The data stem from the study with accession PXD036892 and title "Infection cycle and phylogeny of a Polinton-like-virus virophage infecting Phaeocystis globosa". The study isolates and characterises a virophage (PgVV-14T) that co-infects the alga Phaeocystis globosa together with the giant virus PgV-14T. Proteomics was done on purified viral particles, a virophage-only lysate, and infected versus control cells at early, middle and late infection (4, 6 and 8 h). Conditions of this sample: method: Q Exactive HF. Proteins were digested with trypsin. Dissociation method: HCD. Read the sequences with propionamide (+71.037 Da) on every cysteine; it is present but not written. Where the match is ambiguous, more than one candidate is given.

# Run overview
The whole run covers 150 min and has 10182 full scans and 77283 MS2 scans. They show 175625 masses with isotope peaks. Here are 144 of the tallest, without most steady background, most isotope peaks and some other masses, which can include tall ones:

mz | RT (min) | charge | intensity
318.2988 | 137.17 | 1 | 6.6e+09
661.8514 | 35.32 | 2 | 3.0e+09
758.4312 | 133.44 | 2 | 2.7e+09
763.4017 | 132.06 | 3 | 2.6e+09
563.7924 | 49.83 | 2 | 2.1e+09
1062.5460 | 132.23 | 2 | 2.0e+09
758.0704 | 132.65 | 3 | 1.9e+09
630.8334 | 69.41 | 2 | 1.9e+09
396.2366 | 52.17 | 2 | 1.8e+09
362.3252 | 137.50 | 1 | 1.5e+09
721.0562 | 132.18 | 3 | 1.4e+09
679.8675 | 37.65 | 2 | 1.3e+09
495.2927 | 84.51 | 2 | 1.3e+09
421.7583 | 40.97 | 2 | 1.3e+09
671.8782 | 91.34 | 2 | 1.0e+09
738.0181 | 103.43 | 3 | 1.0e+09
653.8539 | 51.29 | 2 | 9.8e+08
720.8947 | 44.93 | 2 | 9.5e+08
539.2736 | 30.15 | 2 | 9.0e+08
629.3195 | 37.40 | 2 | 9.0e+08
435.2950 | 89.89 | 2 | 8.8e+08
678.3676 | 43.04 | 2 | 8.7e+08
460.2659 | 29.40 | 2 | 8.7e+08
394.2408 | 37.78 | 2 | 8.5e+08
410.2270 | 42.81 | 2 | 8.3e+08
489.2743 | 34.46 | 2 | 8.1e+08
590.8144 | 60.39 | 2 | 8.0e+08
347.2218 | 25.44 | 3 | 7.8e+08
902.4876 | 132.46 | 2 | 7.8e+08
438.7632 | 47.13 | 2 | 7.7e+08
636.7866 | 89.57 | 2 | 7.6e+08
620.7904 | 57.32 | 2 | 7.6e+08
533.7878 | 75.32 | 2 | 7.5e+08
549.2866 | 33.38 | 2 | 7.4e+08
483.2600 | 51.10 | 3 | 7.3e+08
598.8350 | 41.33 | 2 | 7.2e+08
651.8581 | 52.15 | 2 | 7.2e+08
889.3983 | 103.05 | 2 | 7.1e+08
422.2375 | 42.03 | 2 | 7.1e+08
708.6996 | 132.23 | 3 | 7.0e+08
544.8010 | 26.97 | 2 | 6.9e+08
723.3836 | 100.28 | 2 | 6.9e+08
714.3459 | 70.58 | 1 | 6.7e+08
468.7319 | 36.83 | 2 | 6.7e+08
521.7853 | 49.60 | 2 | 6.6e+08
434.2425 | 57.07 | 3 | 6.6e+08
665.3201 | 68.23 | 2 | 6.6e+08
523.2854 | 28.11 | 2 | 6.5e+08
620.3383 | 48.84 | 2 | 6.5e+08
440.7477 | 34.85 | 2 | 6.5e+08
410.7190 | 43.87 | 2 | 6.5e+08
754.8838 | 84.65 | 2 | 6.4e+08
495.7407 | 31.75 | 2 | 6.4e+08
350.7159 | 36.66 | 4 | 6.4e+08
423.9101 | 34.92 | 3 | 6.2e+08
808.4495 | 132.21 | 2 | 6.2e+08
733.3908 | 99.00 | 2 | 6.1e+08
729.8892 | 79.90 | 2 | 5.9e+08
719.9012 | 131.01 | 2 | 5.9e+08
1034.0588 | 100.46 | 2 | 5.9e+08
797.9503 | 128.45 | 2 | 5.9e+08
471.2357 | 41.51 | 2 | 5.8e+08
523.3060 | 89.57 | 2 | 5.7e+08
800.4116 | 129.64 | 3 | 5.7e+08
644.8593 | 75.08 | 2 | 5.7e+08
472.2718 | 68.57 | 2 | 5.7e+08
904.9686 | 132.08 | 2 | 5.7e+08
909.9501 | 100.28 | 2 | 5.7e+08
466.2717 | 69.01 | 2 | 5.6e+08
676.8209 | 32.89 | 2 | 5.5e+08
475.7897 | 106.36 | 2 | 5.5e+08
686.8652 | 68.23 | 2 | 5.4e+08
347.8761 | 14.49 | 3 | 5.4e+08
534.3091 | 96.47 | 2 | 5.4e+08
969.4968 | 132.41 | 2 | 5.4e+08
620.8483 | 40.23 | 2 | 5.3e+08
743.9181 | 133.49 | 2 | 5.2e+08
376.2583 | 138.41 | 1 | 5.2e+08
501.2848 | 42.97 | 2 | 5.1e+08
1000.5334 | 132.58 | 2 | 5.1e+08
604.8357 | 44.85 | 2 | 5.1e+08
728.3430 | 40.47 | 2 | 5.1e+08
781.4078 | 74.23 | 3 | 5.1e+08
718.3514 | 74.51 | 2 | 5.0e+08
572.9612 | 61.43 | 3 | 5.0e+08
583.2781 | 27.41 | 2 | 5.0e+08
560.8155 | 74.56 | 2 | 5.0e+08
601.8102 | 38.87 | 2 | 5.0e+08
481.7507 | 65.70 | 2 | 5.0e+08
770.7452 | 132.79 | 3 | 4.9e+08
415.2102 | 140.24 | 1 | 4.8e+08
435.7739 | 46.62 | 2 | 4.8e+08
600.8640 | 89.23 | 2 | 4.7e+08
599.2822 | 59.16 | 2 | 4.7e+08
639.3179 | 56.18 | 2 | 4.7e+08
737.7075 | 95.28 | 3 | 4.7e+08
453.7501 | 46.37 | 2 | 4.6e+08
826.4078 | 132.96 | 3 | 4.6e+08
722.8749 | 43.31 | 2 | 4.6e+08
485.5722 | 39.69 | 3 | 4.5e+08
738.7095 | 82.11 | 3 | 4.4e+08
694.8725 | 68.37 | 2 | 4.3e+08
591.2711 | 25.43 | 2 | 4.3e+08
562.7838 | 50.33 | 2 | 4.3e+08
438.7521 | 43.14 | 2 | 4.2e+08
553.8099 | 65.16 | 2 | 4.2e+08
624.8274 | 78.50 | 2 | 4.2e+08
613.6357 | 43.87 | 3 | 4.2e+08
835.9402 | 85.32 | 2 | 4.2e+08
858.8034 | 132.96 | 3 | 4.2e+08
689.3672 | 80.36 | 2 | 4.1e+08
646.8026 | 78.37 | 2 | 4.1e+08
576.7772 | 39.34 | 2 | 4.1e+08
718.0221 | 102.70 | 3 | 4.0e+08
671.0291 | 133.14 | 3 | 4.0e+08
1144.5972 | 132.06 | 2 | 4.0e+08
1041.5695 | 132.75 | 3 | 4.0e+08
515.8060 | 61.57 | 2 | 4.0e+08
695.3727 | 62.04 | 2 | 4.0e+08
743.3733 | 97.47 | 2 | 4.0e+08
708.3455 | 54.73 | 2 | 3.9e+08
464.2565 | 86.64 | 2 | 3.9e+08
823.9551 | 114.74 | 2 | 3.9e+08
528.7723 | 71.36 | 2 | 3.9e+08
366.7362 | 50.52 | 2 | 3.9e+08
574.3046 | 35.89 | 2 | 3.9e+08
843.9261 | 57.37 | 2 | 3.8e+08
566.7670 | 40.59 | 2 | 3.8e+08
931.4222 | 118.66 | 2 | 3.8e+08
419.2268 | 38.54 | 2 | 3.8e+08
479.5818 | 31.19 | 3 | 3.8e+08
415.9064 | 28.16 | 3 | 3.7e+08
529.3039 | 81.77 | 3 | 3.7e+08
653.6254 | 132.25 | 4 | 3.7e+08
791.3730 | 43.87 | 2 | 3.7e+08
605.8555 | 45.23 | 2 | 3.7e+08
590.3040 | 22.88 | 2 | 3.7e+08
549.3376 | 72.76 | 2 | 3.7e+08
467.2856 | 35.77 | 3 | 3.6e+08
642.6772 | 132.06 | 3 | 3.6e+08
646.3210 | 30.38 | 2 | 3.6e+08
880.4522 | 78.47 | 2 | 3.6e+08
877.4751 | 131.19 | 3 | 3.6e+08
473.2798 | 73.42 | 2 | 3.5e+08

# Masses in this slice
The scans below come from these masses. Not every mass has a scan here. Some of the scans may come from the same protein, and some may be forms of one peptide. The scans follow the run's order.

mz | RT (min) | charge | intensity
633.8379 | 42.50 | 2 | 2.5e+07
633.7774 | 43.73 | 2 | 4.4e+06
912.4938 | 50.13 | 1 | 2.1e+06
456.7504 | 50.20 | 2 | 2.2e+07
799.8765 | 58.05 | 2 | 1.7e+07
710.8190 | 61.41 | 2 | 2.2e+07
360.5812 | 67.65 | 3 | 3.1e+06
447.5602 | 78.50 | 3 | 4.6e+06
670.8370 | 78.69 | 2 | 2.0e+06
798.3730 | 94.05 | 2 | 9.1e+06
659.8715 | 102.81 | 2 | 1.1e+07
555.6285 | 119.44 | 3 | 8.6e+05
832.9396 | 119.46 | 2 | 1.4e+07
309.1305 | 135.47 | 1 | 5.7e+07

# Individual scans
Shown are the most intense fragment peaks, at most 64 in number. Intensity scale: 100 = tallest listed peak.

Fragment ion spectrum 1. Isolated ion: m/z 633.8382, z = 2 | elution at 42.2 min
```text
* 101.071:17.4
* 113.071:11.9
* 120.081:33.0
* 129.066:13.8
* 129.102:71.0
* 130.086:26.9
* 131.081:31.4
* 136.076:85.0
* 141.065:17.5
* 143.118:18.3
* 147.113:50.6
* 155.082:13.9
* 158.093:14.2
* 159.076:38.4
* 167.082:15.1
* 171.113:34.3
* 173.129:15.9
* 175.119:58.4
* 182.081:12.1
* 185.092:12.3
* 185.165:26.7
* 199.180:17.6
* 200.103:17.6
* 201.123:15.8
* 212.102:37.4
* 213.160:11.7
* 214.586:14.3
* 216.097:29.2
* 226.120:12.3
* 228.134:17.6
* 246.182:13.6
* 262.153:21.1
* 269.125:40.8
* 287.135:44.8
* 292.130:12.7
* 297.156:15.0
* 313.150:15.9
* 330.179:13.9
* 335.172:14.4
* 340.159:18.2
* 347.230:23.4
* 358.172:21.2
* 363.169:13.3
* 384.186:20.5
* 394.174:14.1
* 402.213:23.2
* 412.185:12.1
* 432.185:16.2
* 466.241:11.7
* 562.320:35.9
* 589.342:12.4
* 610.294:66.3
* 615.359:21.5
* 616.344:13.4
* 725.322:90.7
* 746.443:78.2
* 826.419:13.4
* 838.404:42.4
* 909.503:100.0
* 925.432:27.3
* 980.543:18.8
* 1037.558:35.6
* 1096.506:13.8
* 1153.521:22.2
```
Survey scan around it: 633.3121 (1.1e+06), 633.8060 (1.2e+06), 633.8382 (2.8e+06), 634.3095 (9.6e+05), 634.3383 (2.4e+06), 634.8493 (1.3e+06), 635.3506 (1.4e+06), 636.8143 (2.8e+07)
Best candidate: ASAGAYIASQTVK
Estimated confidence: very strong
From: Proteasome subunit beta (PANT1444_LOCUS4347, A0A7S0E685, Phaeocystis antarctica)
Fragment assignments: y1 (147.11), y2 (246.18), y3 (347.23), y5 (562.32), y7 (746.44), y8 (909.50), y9 (980.54), y10 (1037.56), b2 (159.08), b4 (287.14), b5 (358.17), y1-H2O (129.10), y1-NH3 (130.09), b2-H2O (141.07), b3-H2O (212.10), b4-H2O (269.13), b5-H2O (340.16), a2 (131.08), a5 (330.18), int AG (129.07), int TV-CO (173.13), int AGA (200.10), int TV (201.12), int SQ (216.10), int GAY (292.13), int AGAY (363.17), immonium Q (101.07), immonium Y (136.08)

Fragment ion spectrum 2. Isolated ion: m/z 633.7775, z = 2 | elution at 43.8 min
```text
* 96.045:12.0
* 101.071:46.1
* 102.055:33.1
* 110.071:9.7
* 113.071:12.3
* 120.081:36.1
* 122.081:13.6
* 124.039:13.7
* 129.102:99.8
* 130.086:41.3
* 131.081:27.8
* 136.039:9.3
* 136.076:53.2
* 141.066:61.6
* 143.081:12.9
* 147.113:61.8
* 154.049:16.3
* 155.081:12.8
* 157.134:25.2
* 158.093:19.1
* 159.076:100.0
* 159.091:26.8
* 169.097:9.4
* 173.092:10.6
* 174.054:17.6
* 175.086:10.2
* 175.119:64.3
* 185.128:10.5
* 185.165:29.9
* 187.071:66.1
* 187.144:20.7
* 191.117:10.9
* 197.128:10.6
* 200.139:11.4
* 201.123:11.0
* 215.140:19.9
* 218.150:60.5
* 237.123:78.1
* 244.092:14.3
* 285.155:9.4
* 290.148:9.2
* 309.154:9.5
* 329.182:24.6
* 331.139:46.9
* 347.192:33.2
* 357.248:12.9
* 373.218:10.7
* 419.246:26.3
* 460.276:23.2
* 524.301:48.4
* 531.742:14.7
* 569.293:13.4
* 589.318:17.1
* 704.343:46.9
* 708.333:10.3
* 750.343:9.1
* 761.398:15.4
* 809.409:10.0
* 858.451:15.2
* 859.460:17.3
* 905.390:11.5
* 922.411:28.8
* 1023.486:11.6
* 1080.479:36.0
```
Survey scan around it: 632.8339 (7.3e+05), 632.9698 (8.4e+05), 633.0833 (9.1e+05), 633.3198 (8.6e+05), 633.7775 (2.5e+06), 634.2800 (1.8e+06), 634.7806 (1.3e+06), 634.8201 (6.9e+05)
Best candidate: GEGTW(diox)DEIEAK
Estimated confidence: strong
From: Glycerol-3-phosphate dehydrogenase [NAD(+)] (PANT1444_LOCUS14173, A0A7S0EXZ6, Phaeocystis antarctica)
Fragment assignments: y1 (147.11), y2 (218.15), y3 (347.19), y4 (460.28), y5 (589.32), y6 (704.34), y7 (922.41), y9 (1080.48), b2 (187.07), b3 (244.09), y1-H2O (129.10), y1-NH3 (130.09), y2-H2O (200.14), y2-NH3 (201.12), y3-H2O (329.18), y7-NH3 (905.39), y9-H2O++ (531.74), a2 (159.08), immonium E (102.06), immonium W (159.09)

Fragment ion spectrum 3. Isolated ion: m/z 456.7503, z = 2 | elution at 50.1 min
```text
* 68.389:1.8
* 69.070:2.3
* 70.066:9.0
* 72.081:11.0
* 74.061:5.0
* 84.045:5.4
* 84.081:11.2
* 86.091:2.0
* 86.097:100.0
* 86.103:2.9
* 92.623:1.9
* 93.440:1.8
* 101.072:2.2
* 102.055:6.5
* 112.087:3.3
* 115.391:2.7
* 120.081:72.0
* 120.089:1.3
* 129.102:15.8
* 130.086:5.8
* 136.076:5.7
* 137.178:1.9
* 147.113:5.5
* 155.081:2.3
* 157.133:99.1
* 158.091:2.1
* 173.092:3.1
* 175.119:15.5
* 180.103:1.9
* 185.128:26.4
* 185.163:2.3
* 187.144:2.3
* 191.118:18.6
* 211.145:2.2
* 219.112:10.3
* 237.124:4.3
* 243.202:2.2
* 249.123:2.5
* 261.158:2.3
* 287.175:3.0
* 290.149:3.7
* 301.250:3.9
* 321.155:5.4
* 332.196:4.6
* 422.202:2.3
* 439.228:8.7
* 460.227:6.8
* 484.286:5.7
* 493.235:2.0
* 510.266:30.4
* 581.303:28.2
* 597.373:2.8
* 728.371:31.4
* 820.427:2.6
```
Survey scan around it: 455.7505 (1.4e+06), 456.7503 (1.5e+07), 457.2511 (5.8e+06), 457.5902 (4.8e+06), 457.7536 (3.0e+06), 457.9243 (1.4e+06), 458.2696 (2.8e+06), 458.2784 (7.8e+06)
Best candidate: AIFAATYR
Estimated confidence: very strong
From: Proteasome subunit beta (PANT1444_LOCUS4347, A0A7S0E685, Phaeocystis antarctica)
Fragment assignments: y1 (175.12), y3 (439.23), y4 (510.27), y5 (581.30), y6 (728.37), b2 (185.13), b3 (332.20), y1-NH3 (158.09), y2-NH3 (321.16), y3-NH3 (422.20), y4-NH3 (493.24), a2 (157.13), int AT-H2O (155.08), int AT (173.09), int FA-CO (191.12), int FA (219.11), int IF (261.16), int FAA (290.15), immonium T (74.06), immonium L/I (86.10), immonium R-NH3 (112.09), immonium F (120.08), immonium Y (136.08)

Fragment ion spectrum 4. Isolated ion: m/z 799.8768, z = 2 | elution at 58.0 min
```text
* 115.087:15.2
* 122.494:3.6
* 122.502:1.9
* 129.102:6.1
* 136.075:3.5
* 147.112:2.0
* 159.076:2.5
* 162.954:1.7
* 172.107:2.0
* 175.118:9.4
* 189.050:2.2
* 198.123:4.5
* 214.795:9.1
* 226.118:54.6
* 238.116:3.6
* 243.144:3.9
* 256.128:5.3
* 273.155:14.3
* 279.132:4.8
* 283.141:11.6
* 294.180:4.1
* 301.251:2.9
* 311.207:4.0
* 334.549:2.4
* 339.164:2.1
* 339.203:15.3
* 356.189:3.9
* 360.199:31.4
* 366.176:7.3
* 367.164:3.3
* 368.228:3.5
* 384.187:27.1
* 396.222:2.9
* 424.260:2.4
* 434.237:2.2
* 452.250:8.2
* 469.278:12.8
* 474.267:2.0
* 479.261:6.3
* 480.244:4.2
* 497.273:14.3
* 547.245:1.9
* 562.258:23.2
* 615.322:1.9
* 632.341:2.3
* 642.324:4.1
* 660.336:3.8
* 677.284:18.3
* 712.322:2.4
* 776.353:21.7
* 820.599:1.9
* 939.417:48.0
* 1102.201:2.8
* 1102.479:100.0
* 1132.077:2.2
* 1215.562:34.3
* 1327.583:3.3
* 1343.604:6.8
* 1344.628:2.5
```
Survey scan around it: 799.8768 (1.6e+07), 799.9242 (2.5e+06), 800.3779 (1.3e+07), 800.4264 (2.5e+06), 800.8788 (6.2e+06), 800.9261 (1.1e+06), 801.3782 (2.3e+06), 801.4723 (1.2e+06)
Best candidate: TGPQIYYVDSDGQR
Estimated confidence: very strong
From: Proteasome subunit beta (PANT1444_LOCUS4347, A0A7S0E685, Phaeocystis antarctica)
Fragment assignments: y1 (175.12), y3 (360.20), y5 (562.26), y6 (677.28), y7 (776.35), y8 (939.42), y9 (1102.48), y10 (1215.56), b2 (159.08), b3 (256.13), b4 (384.19), b5 (497.27), b6 (660.34), y12-NH3++ (712.32), b3-H2O (238.12), b4-H2O (366.18), b4-NH3 (367.16), b5-H2O (479.26), b5-NH3 (480.24), b6-H2O (642.32), a5 (469.28), a6 (632.34), int PQ-CO (198.12), int PQ (226.12), int GPQ (283.14), int PQI (339.20), int GPQI (396.22), immonium Y (136.08)

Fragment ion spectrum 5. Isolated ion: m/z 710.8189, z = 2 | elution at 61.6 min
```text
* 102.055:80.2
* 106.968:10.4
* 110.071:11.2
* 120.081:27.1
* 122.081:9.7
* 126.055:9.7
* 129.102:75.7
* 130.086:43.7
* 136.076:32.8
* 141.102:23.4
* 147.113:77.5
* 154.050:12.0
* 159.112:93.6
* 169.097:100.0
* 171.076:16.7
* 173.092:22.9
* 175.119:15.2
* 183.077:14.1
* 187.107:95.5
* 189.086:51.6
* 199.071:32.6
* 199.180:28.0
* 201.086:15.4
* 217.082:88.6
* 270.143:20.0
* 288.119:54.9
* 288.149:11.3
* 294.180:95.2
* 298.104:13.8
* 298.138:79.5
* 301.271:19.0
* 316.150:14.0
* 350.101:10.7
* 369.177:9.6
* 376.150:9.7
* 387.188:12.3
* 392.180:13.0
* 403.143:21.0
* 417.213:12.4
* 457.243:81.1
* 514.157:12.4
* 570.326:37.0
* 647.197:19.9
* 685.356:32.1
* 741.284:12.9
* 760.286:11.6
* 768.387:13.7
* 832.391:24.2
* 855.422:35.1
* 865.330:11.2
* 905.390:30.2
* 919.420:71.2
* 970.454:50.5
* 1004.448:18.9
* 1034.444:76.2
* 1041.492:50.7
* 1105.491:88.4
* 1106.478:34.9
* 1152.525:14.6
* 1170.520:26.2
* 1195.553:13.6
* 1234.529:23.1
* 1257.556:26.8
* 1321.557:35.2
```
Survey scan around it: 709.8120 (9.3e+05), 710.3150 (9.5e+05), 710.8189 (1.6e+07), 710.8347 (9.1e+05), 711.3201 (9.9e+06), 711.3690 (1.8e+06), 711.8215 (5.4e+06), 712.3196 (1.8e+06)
Best candidate: VSEADSM(ox)DLYFK
Estimated confidence: very strong
From: Proteasome subunit beta (PANT1444_LOCUS4347, A0A7S0E685, Phaeocystis antarctica)
Fragment assignments: y1 (147.11), y2 (294.18), y3 (457.24), y4 (570.33), y5 (685.36), y6 (832.39), y7 (919.42), y8 (1034.44), y9 (1105.49), y10 (1234.53), y11 (1321.56), b2 (187.11), b3 (316.15), b4 (387.19), y1-H2O (129.10), y1-NH3 (130.09), y6-CH4SO (768.39), y7-CH4SO (855.42), y8-CH4SO (970.45), y9-CH4SO (1041.49), y11-CH4SO (1257.56), b2-H2O (169.10), b3-H2O (298.14), b4-H2O (369.18), a2 (159.11), int EA-CO (173.09), int EA-H2O (183.08), int SE-CO (189.09), int SE-H2O (199.07), int EA (201.09), int SE (217.08), int SEA (288.12), int DSM(ox) (350.10), int DLY (392.18), int SEAD (403.14), immonium E (102.06), immonium F (120.08), immonium Y (136.08)

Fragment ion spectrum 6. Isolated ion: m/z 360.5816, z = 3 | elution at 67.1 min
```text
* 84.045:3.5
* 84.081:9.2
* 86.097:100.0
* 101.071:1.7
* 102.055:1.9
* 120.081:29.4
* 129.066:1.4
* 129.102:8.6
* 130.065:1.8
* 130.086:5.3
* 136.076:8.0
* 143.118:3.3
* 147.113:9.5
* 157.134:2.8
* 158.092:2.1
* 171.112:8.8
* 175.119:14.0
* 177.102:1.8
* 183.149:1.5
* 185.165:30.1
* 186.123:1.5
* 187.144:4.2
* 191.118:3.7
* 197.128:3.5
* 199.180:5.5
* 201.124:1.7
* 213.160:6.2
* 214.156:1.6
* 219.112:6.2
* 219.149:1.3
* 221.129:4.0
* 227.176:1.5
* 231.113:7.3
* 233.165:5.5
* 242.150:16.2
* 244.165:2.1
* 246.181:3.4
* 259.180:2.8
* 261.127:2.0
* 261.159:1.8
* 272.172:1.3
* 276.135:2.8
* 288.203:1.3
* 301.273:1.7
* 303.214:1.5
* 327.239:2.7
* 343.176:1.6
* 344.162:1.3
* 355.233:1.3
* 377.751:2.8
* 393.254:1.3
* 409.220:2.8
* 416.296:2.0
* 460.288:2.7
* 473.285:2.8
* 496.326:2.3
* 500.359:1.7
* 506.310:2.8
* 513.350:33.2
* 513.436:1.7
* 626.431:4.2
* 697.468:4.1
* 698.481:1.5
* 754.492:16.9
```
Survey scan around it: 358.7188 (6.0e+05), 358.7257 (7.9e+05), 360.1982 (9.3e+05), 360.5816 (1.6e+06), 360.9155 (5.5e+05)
Best candidate: VIIGALPLKR
Estimated confidence: very strong
From: Protein-tyrosine-phosphatase (PANT1444_LOCUS10302, A0A7S0ELD3, Phaeocystis antarctica)
Fragment assignments: y1 (175.12), y2 (303.21), y3 (416.30), y4 (513.35), y5 (626.43), y6 (697.47), y7 (754.49), y7++ (377.75), b2 (213.16), y1-NH3 (158.09), y4-NH3 (496.33), a2 (185.17), int GA-CO (101.07), int GA (129.07), int IG-CO (143.12), int IG (171.11), int II-CO (199.18), int II (227.18), int IGA (242.15), int IIGA (355.23), immonium K-NH3 (84.08), immonium L/I (86.10)

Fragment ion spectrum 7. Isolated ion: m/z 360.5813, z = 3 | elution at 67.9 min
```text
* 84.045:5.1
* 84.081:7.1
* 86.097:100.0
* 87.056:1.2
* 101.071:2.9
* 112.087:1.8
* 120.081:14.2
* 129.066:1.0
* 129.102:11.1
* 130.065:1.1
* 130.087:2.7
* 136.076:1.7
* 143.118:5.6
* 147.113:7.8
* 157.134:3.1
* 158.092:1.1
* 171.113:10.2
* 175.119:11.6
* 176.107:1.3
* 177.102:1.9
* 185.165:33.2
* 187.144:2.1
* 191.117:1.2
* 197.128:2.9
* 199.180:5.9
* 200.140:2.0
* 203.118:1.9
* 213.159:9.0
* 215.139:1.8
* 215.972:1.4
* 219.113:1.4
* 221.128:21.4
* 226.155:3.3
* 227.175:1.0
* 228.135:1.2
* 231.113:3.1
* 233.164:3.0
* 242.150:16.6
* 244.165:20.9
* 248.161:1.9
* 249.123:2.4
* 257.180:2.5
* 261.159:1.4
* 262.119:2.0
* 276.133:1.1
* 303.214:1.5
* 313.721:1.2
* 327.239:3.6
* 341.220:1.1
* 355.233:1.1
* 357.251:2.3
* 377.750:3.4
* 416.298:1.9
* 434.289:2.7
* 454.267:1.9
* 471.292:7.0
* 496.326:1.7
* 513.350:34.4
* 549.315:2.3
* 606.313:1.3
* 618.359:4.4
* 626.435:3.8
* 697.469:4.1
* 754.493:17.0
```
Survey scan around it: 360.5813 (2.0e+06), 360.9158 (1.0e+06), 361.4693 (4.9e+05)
The same precursor as scan 6. Shared peaks include scan 6's y1, y2, y3, y4, y5, y6, y7 and y7++.
Best candidate: VIIGALPLKR
Estimated confidence: very strong
From: Protein-tyrosine-phosphatase (PANT1444_LOCUS10302, A0A7S0ELD3, Phaeocystis antarctica)
Fragment assignments: y1 (175.12), y2 (303.21), y3 (416.30), y4 (513.35), y4++ (257.18), y5 (626.44), y5++ (313.72), y6 (697.47), y7 (754.49), y7++ (377.75), y8++ (434.29), b2 (213.16), y1-NH3 (158.09), y3-NH3++ (200.14), y4-NH3 (496.33), a2 (185.17), int GA-CO (101.07), int GA (129.07), int IG-CO (143.12), int IG (171.11), int II-CO (199.18), int II (227.18), int IGA (242.15), int IIGA (355.23), immonium K-NH3 (84.08), immonium L/I (86.10), immonium R-NH3 (112.09)

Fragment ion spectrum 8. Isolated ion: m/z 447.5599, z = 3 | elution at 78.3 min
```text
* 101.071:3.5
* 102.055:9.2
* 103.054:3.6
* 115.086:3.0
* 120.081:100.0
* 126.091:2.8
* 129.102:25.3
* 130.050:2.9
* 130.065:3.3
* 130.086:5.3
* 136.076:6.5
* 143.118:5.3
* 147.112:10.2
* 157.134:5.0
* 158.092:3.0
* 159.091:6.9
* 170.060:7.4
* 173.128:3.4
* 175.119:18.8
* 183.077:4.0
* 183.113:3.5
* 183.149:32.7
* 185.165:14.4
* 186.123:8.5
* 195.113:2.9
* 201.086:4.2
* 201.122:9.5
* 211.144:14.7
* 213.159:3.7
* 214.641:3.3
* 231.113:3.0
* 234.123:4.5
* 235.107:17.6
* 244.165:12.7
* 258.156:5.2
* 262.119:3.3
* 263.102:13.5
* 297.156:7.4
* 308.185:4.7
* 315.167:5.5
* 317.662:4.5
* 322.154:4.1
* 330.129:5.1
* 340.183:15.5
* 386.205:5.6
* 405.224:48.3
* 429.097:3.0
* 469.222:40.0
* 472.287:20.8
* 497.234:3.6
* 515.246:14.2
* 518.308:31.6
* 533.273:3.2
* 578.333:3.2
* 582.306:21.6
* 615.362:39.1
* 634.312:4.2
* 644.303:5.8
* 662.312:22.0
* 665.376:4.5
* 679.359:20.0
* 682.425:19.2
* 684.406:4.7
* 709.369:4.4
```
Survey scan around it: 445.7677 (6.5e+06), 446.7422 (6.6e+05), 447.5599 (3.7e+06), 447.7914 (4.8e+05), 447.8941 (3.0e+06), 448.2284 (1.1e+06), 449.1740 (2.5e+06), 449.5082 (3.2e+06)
Best candidate: GKEAEFPLFM(ox)R
Estimated confidence: very strong
From: Glycerol-3-phosphate dehydrogenase [NAD(+)] (PANT1444_LOCUS14173, A0A7S0EXZ6, Phaeocystis antarctica)
Fragment assignments: y1 (175.12), y2 (322.15), y3 (469.22), y4 (582.31), y5 (679.36), y5++ (340.18), b2 (186.12), b3 (315.17), b4 (386.21), b5 (515.25), b6 (662.31), y1-NH3 (158.09), y2-CH4SO (258.16), y3-CH4SO (405.22), y4-CH4SO (518.31), y5-CH4SO (615.36), y5-CH4SO++ (308.19), b3-H2O (297.16), b5-H2O (497.23), b6-H2O (644.30), int EAE (330.13), immonium E (102.06), immonium F (120.08)

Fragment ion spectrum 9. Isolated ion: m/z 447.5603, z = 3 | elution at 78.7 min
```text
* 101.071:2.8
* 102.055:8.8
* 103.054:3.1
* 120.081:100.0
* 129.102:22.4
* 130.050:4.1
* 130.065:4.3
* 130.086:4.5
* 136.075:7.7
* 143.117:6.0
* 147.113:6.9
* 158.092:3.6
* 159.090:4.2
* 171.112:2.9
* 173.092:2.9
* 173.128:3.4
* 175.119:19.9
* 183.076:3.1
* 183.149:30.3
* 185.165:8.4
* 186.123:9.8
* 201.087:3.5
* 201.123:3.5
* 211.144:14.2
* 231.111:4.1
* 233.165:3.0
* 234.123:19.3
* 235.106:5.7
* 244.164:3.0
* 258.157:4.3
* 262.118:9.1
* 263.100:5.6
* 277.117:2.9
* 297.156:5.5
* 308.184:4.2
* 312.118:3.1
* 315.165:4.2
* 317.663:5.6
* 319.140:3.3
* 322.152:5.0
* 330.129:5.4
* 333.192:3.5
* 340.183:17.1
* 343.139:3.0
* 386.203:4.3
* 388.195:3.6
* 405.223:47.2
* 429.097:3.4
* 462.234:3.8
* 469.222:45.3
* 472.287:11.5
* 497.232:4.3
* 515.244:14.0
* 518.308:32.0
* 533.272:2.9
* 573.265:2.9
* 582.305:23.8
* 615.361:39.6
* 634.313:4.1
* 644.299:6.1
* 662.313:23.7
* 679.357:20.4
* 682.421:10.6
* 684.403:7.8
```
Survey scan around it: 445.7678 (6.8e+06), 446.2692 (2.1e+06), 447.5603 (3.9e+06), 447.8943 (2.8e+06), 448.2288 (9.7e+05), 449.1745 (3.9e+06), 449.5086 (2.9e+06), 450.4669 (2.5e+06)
Same precursor as scan 8 and at about the same time. Shared peaks include that scan's b5, b6, y1, y2, y3, y4, y5 and y5++.
Best candidate: GKEAEFPLFM(ox)R
Estimated confidence: very strong
From: Glycerol-3-phosphate dehydrogenase [NAD(+)] (PANT1444_LOCUS14173, A0A7S0EXZ6, Phaeocystis antarctica)
Fragment assignments: y1 (175.12), y2 (322.15), y3 (469.22), y4 (582.31), y5 (679.36), y5++ (340.18), b2 (186.12), b3 (315.17), b4 (386.20), b5 (515.24), b6 (662.31), y1-NH3 (158.09), y2-CH4SO (258.16), y3-CH4SO (405.22), y4-CH4SO (518.31), y5-CH4SO (615.36), y5-CH4SO++ (308.18), b3-H2O (297.16), b5-H2O (497.23), b6-H2O (644.30), int EA-CO (173.09), int EA-H2O (183.08), int PL-CO (183.15), int EA (201.09), int PL (211.14), int EF (277.12), int EAE-H2O (312.12), int EAE (330.13), immonium E (102.06), immonium F (120.08)

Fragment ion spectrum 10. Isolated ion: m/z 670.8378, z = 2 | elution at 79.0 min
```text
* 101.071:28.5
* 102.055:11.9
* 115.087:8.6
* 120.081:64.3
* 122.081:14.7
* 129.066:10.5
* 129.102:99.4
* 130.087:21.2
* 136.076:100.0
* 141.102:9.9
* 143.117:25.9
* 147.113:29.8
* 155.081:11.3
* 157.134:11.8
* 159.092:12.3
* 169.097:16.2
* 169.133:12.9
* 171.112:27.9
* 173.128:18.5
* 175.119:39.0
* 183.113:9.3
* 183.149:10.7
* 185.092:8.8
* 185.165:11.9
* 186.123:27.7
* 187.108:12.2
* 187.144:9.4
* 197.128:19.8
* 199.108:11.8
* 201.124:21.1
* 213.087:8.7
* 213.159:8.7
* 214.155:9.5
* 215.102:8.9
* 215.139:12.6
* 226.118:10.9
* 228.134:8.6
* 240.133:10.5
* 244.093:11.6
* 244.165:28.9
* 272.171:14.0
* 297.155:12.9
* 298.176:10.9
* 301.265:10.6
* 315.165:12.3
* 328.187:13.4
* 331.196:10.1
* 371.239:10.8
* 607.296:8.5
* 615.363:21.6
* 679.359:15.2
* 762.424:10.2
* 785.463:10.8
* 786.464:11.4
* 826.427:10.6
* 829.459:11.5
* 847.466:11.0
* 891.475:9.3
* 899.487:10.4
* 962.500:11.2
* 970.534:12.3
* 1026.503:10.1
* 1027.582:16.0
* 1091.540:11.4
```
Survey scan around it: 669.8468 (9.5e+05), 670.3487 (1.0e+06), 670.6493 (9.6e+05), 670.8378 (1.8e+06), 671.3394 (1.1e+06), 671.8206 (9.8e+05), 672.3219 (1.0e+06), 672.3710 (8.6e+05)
Same neutral mass as scan 9, at another charge and at about the same time. The peaks in common include that scan's b2, b3, y1 and y5.
Best candidate: GKEAEFPLFM(ox)R
Estimated confidence: very strong
From: Glycerol-3-phosphate dehydrogenase [NAD(+)] (PANT1444_LOCUS14173, A0A7S0EXZ6, Phaeocystis antarctica)
Fragment assignments: y1 (175.12), y5 (679.36), y6 (826.43), y8 (1026.50), b2 (186.12), b3 (315.17), y5-CH4SO (615.36), y6-CH4SO (762.42), y7-CH4SO (891.48), b2-NH3 (169.10), b3-H2O (297.16), immonium E (102.06), immonium F (120.08)

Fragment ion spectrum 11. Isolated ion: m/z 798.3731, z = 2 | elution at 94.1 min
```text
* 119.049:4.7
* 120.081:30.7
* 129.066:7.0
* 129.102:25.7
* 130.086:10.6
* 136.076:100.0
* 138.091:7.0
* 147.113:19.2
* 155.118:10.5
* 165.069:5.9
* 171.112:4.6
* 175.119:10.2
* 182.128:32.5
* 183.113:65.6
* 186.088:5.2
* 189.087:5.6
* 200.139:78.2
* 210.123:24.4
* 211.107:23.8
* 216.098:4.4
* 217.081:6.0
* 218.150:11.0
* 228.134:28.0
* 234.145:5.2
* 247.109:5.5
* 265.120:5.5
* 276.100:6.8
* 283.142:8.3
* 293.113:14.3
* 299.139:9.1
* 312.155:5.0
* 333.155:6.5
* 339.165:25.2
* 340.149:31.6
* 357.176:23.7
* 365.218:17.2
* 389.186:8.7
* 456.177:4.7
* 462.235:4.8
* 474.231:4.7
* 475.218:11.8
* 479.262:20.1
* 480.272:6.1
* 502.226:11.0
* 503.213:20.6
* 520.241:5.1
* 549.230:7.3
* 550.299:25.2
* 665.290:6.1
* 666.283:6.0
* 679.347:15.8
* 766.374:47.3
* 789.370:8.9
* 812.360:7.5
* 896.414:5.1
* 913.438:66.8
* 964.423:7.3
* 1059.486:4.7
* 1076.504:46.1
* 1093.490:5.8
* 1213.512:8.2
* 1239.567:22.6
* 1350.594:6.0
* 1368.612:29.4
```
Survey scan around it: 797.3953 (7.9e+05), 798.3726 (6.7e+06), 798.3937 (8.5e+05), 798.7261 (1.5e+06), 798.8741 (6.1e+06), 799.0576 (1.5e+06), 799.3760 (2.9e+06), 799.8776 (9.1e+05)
Best candidate: QVEYYFSE(me)GNFAK
Estimated confidence: very weak
From: HTH La-type RNA-binding domain-containing protein (PANT1444_LOCUS14113, A0A7S0F0H5, Phaeocystis antarctica), if the peptide is right
Fragment assignments: y1 (147.11), y2 (218.15), y3 (365.22), y4 (479.26), y6 (679.35), y7 (766.37), y8 (913.44), y9 (1076.50), y10 (1239.57), y11 (1368.61), b2 (228.13), b3 (357.18), b4 (520.24), y1-H2O (129.10), y1-NH3 (130.09), y4-NH3 (462.24), y8-NH3 (896.41), y9-NH3 (1059.49), y11-H2O (1350.59), b2-H2O (210.12), b2-NH3 (211.11), b3-H2O (339.17), b3-NH3 (340.15), b4-H2O (502.23), b4-NH3 (503.21), b5-H2O (665.29), b5-NH3 (666.28), b6-H2O (812.36), b10-H2O (1213.51), a2 (200.14), p-H2O++ (789.37), int EY-CO (265.12), int EY (293.11), int NFA (333.16), int EYY (456.18), immonium F (120.08), immonium Y (136.08)

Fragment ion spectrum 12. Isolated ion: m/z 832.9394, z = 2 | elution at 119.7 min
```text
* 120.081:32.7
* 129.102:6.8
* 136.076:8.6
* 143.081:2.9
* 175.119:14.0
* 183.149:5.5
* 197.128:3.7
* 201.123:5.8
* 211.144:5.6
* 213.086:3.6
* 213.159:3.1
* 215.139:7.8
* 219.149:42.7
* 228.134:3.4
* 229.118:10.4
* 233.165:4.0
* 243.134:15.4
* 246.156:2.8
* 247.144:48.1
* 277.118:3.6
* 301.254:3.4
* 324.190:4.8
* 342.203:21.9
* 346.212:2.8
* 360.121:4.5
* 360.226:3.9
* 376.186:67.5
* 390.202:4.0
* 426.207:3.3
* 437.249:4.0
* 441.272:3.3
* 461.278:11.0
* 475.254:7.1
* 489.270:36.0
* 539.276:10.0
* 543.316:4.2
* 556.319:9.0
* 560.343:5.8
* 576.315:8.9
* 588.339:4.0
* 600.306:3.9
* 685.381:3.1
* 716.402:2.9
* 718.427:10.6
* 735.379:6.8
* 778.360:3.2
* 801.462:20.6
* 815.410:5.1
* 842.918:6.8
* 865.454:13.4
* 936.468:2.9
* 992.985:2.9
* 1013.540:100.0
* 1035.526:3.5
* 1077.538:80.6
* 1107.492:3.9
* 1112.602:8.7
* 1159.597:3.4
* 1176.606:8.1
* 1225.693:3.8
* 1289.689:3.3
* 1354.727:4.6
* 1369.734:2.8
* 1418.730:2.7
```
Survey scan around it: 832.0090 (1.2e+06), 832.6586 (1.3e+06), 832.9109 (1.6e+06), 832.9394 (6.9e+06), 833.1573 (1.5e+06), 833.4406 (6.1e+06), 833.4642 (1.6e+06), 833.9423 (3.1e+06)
Best candidate: FVELVPDM(ox)PLAYVR
Estimated confidence: very strong
From: HTH La-type RNA-binding domain-containing protein (PANT1444_LOCUS14113, A0A7S0F0H5, Phaeocystis antarctica)
Fragment assignments: y1 (175.12), y3 (437.25), y6 (718.43), y7 (865.45), y9 (1077.54), y9++ (539.28), y10 (1176.61), y11 (1289.69), y12 (1418.73), b2 (247.14), b3 (376.19), b4 (489.27), b5 (588.34), y7-CH4SO (801.46), y9-CH4SO (1013.54), y10-CH4SO (1112.60), y11-CH4SO (1225.69), y12-CH4SO (1354.73), a2 (219.15), a4 (461.28), a5 (560.34), int PL-CO (183.15), int VP (197.13), int VE-CO (201.12), int PL (211.14), int PD (213.09), int LV (213.16), int EL-CO (215.14), int VE (229.12), int EL (243.13), int VEL-H2O (324.19), int VEL (342.20), int PDM(ox) (360.12), int VELV (441.27), immonium F (120.08), immonium Y (136.08)

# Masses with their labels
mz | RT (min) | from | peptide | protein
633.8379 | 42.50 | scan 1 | ASAGAYIASQTVK | Proteasome subunit beta (A0A7S0E685)
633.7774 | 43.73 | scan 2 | GEGTW(diox)DEIEAK | Glycerol-3-phosphate dehydrogenase [NAD(+)] (A0A7S0EXZ6)
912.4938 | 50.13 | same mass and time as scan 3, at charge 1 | AIFAATYR | Proteasome subunit beta (A0A7S0E685)
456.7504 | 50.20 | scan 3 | AIFAATYR | Proteasome subunit beta (A0A7S0E685)
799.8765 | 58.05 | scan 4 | TGPQIYYVDSDGQR | Proteasome subunit beta (A0A7S0E685)
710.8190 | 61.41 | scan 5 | VSEADSM(ox)DLYFK | Proteasome subunit beta (A0A7S0E685)
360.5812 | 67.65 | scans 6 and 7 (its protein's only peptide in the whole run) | VIIGALPLKR | Protein-tyrosine-phosphatase (A0A7S0ELD3) (rests on one peptide)
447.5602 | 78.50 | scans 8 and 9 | GKEAEFPLFM(ox)R | Glycerol-3-phosphate dehydrogenase [NAD(+)] (A0A7S0EXZ6)
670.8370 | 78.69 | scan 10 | GKEAEFPLFM(ox)R | Glycerol-3-phosphate dehydrogenase [NAD(+)] (A0A7S0EXZ6)
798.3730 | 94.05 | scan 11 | QVEYYFSE(me)GNFAK (only a guess) | HTH La-type RNA-binding domain-containing protein (A0A7S0F0H5), if the peptide is right
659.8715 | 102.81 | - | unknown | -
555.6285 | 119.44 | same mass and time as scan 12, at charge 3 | FVELVPDM(ox)PLAYVR | HTH La-type RNA-binding domain-containing protein (A0A7S0F0H5)
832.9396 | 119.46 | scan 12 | FVELVPDM(ox)PLAYVR | HTH La-type RNA-binding domain-containing protein (A0A7S0F0H5)
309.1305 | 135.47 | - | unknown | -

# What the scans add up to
- Scans 1, 3, 4 and 5: 4 peptides of Proteasome subunit beta (PANT1444_LOCUS4347, A0A7S0E685, Phaeocystis antarctica). These scans cover residues 74-86, 161-174, 213-220 and 241-252 of its 259 residues.
- Scans 2, 8, 9 and 10: 2 peptides of Glycerol-3-phosphate dehydrogenase [NAD(+)] (PANT1444_LOCUS14173, A0A7S0EXZ6, Phaeocystis antarctica). These scans cover residues 306-316 and 340-350 of its 367 residues.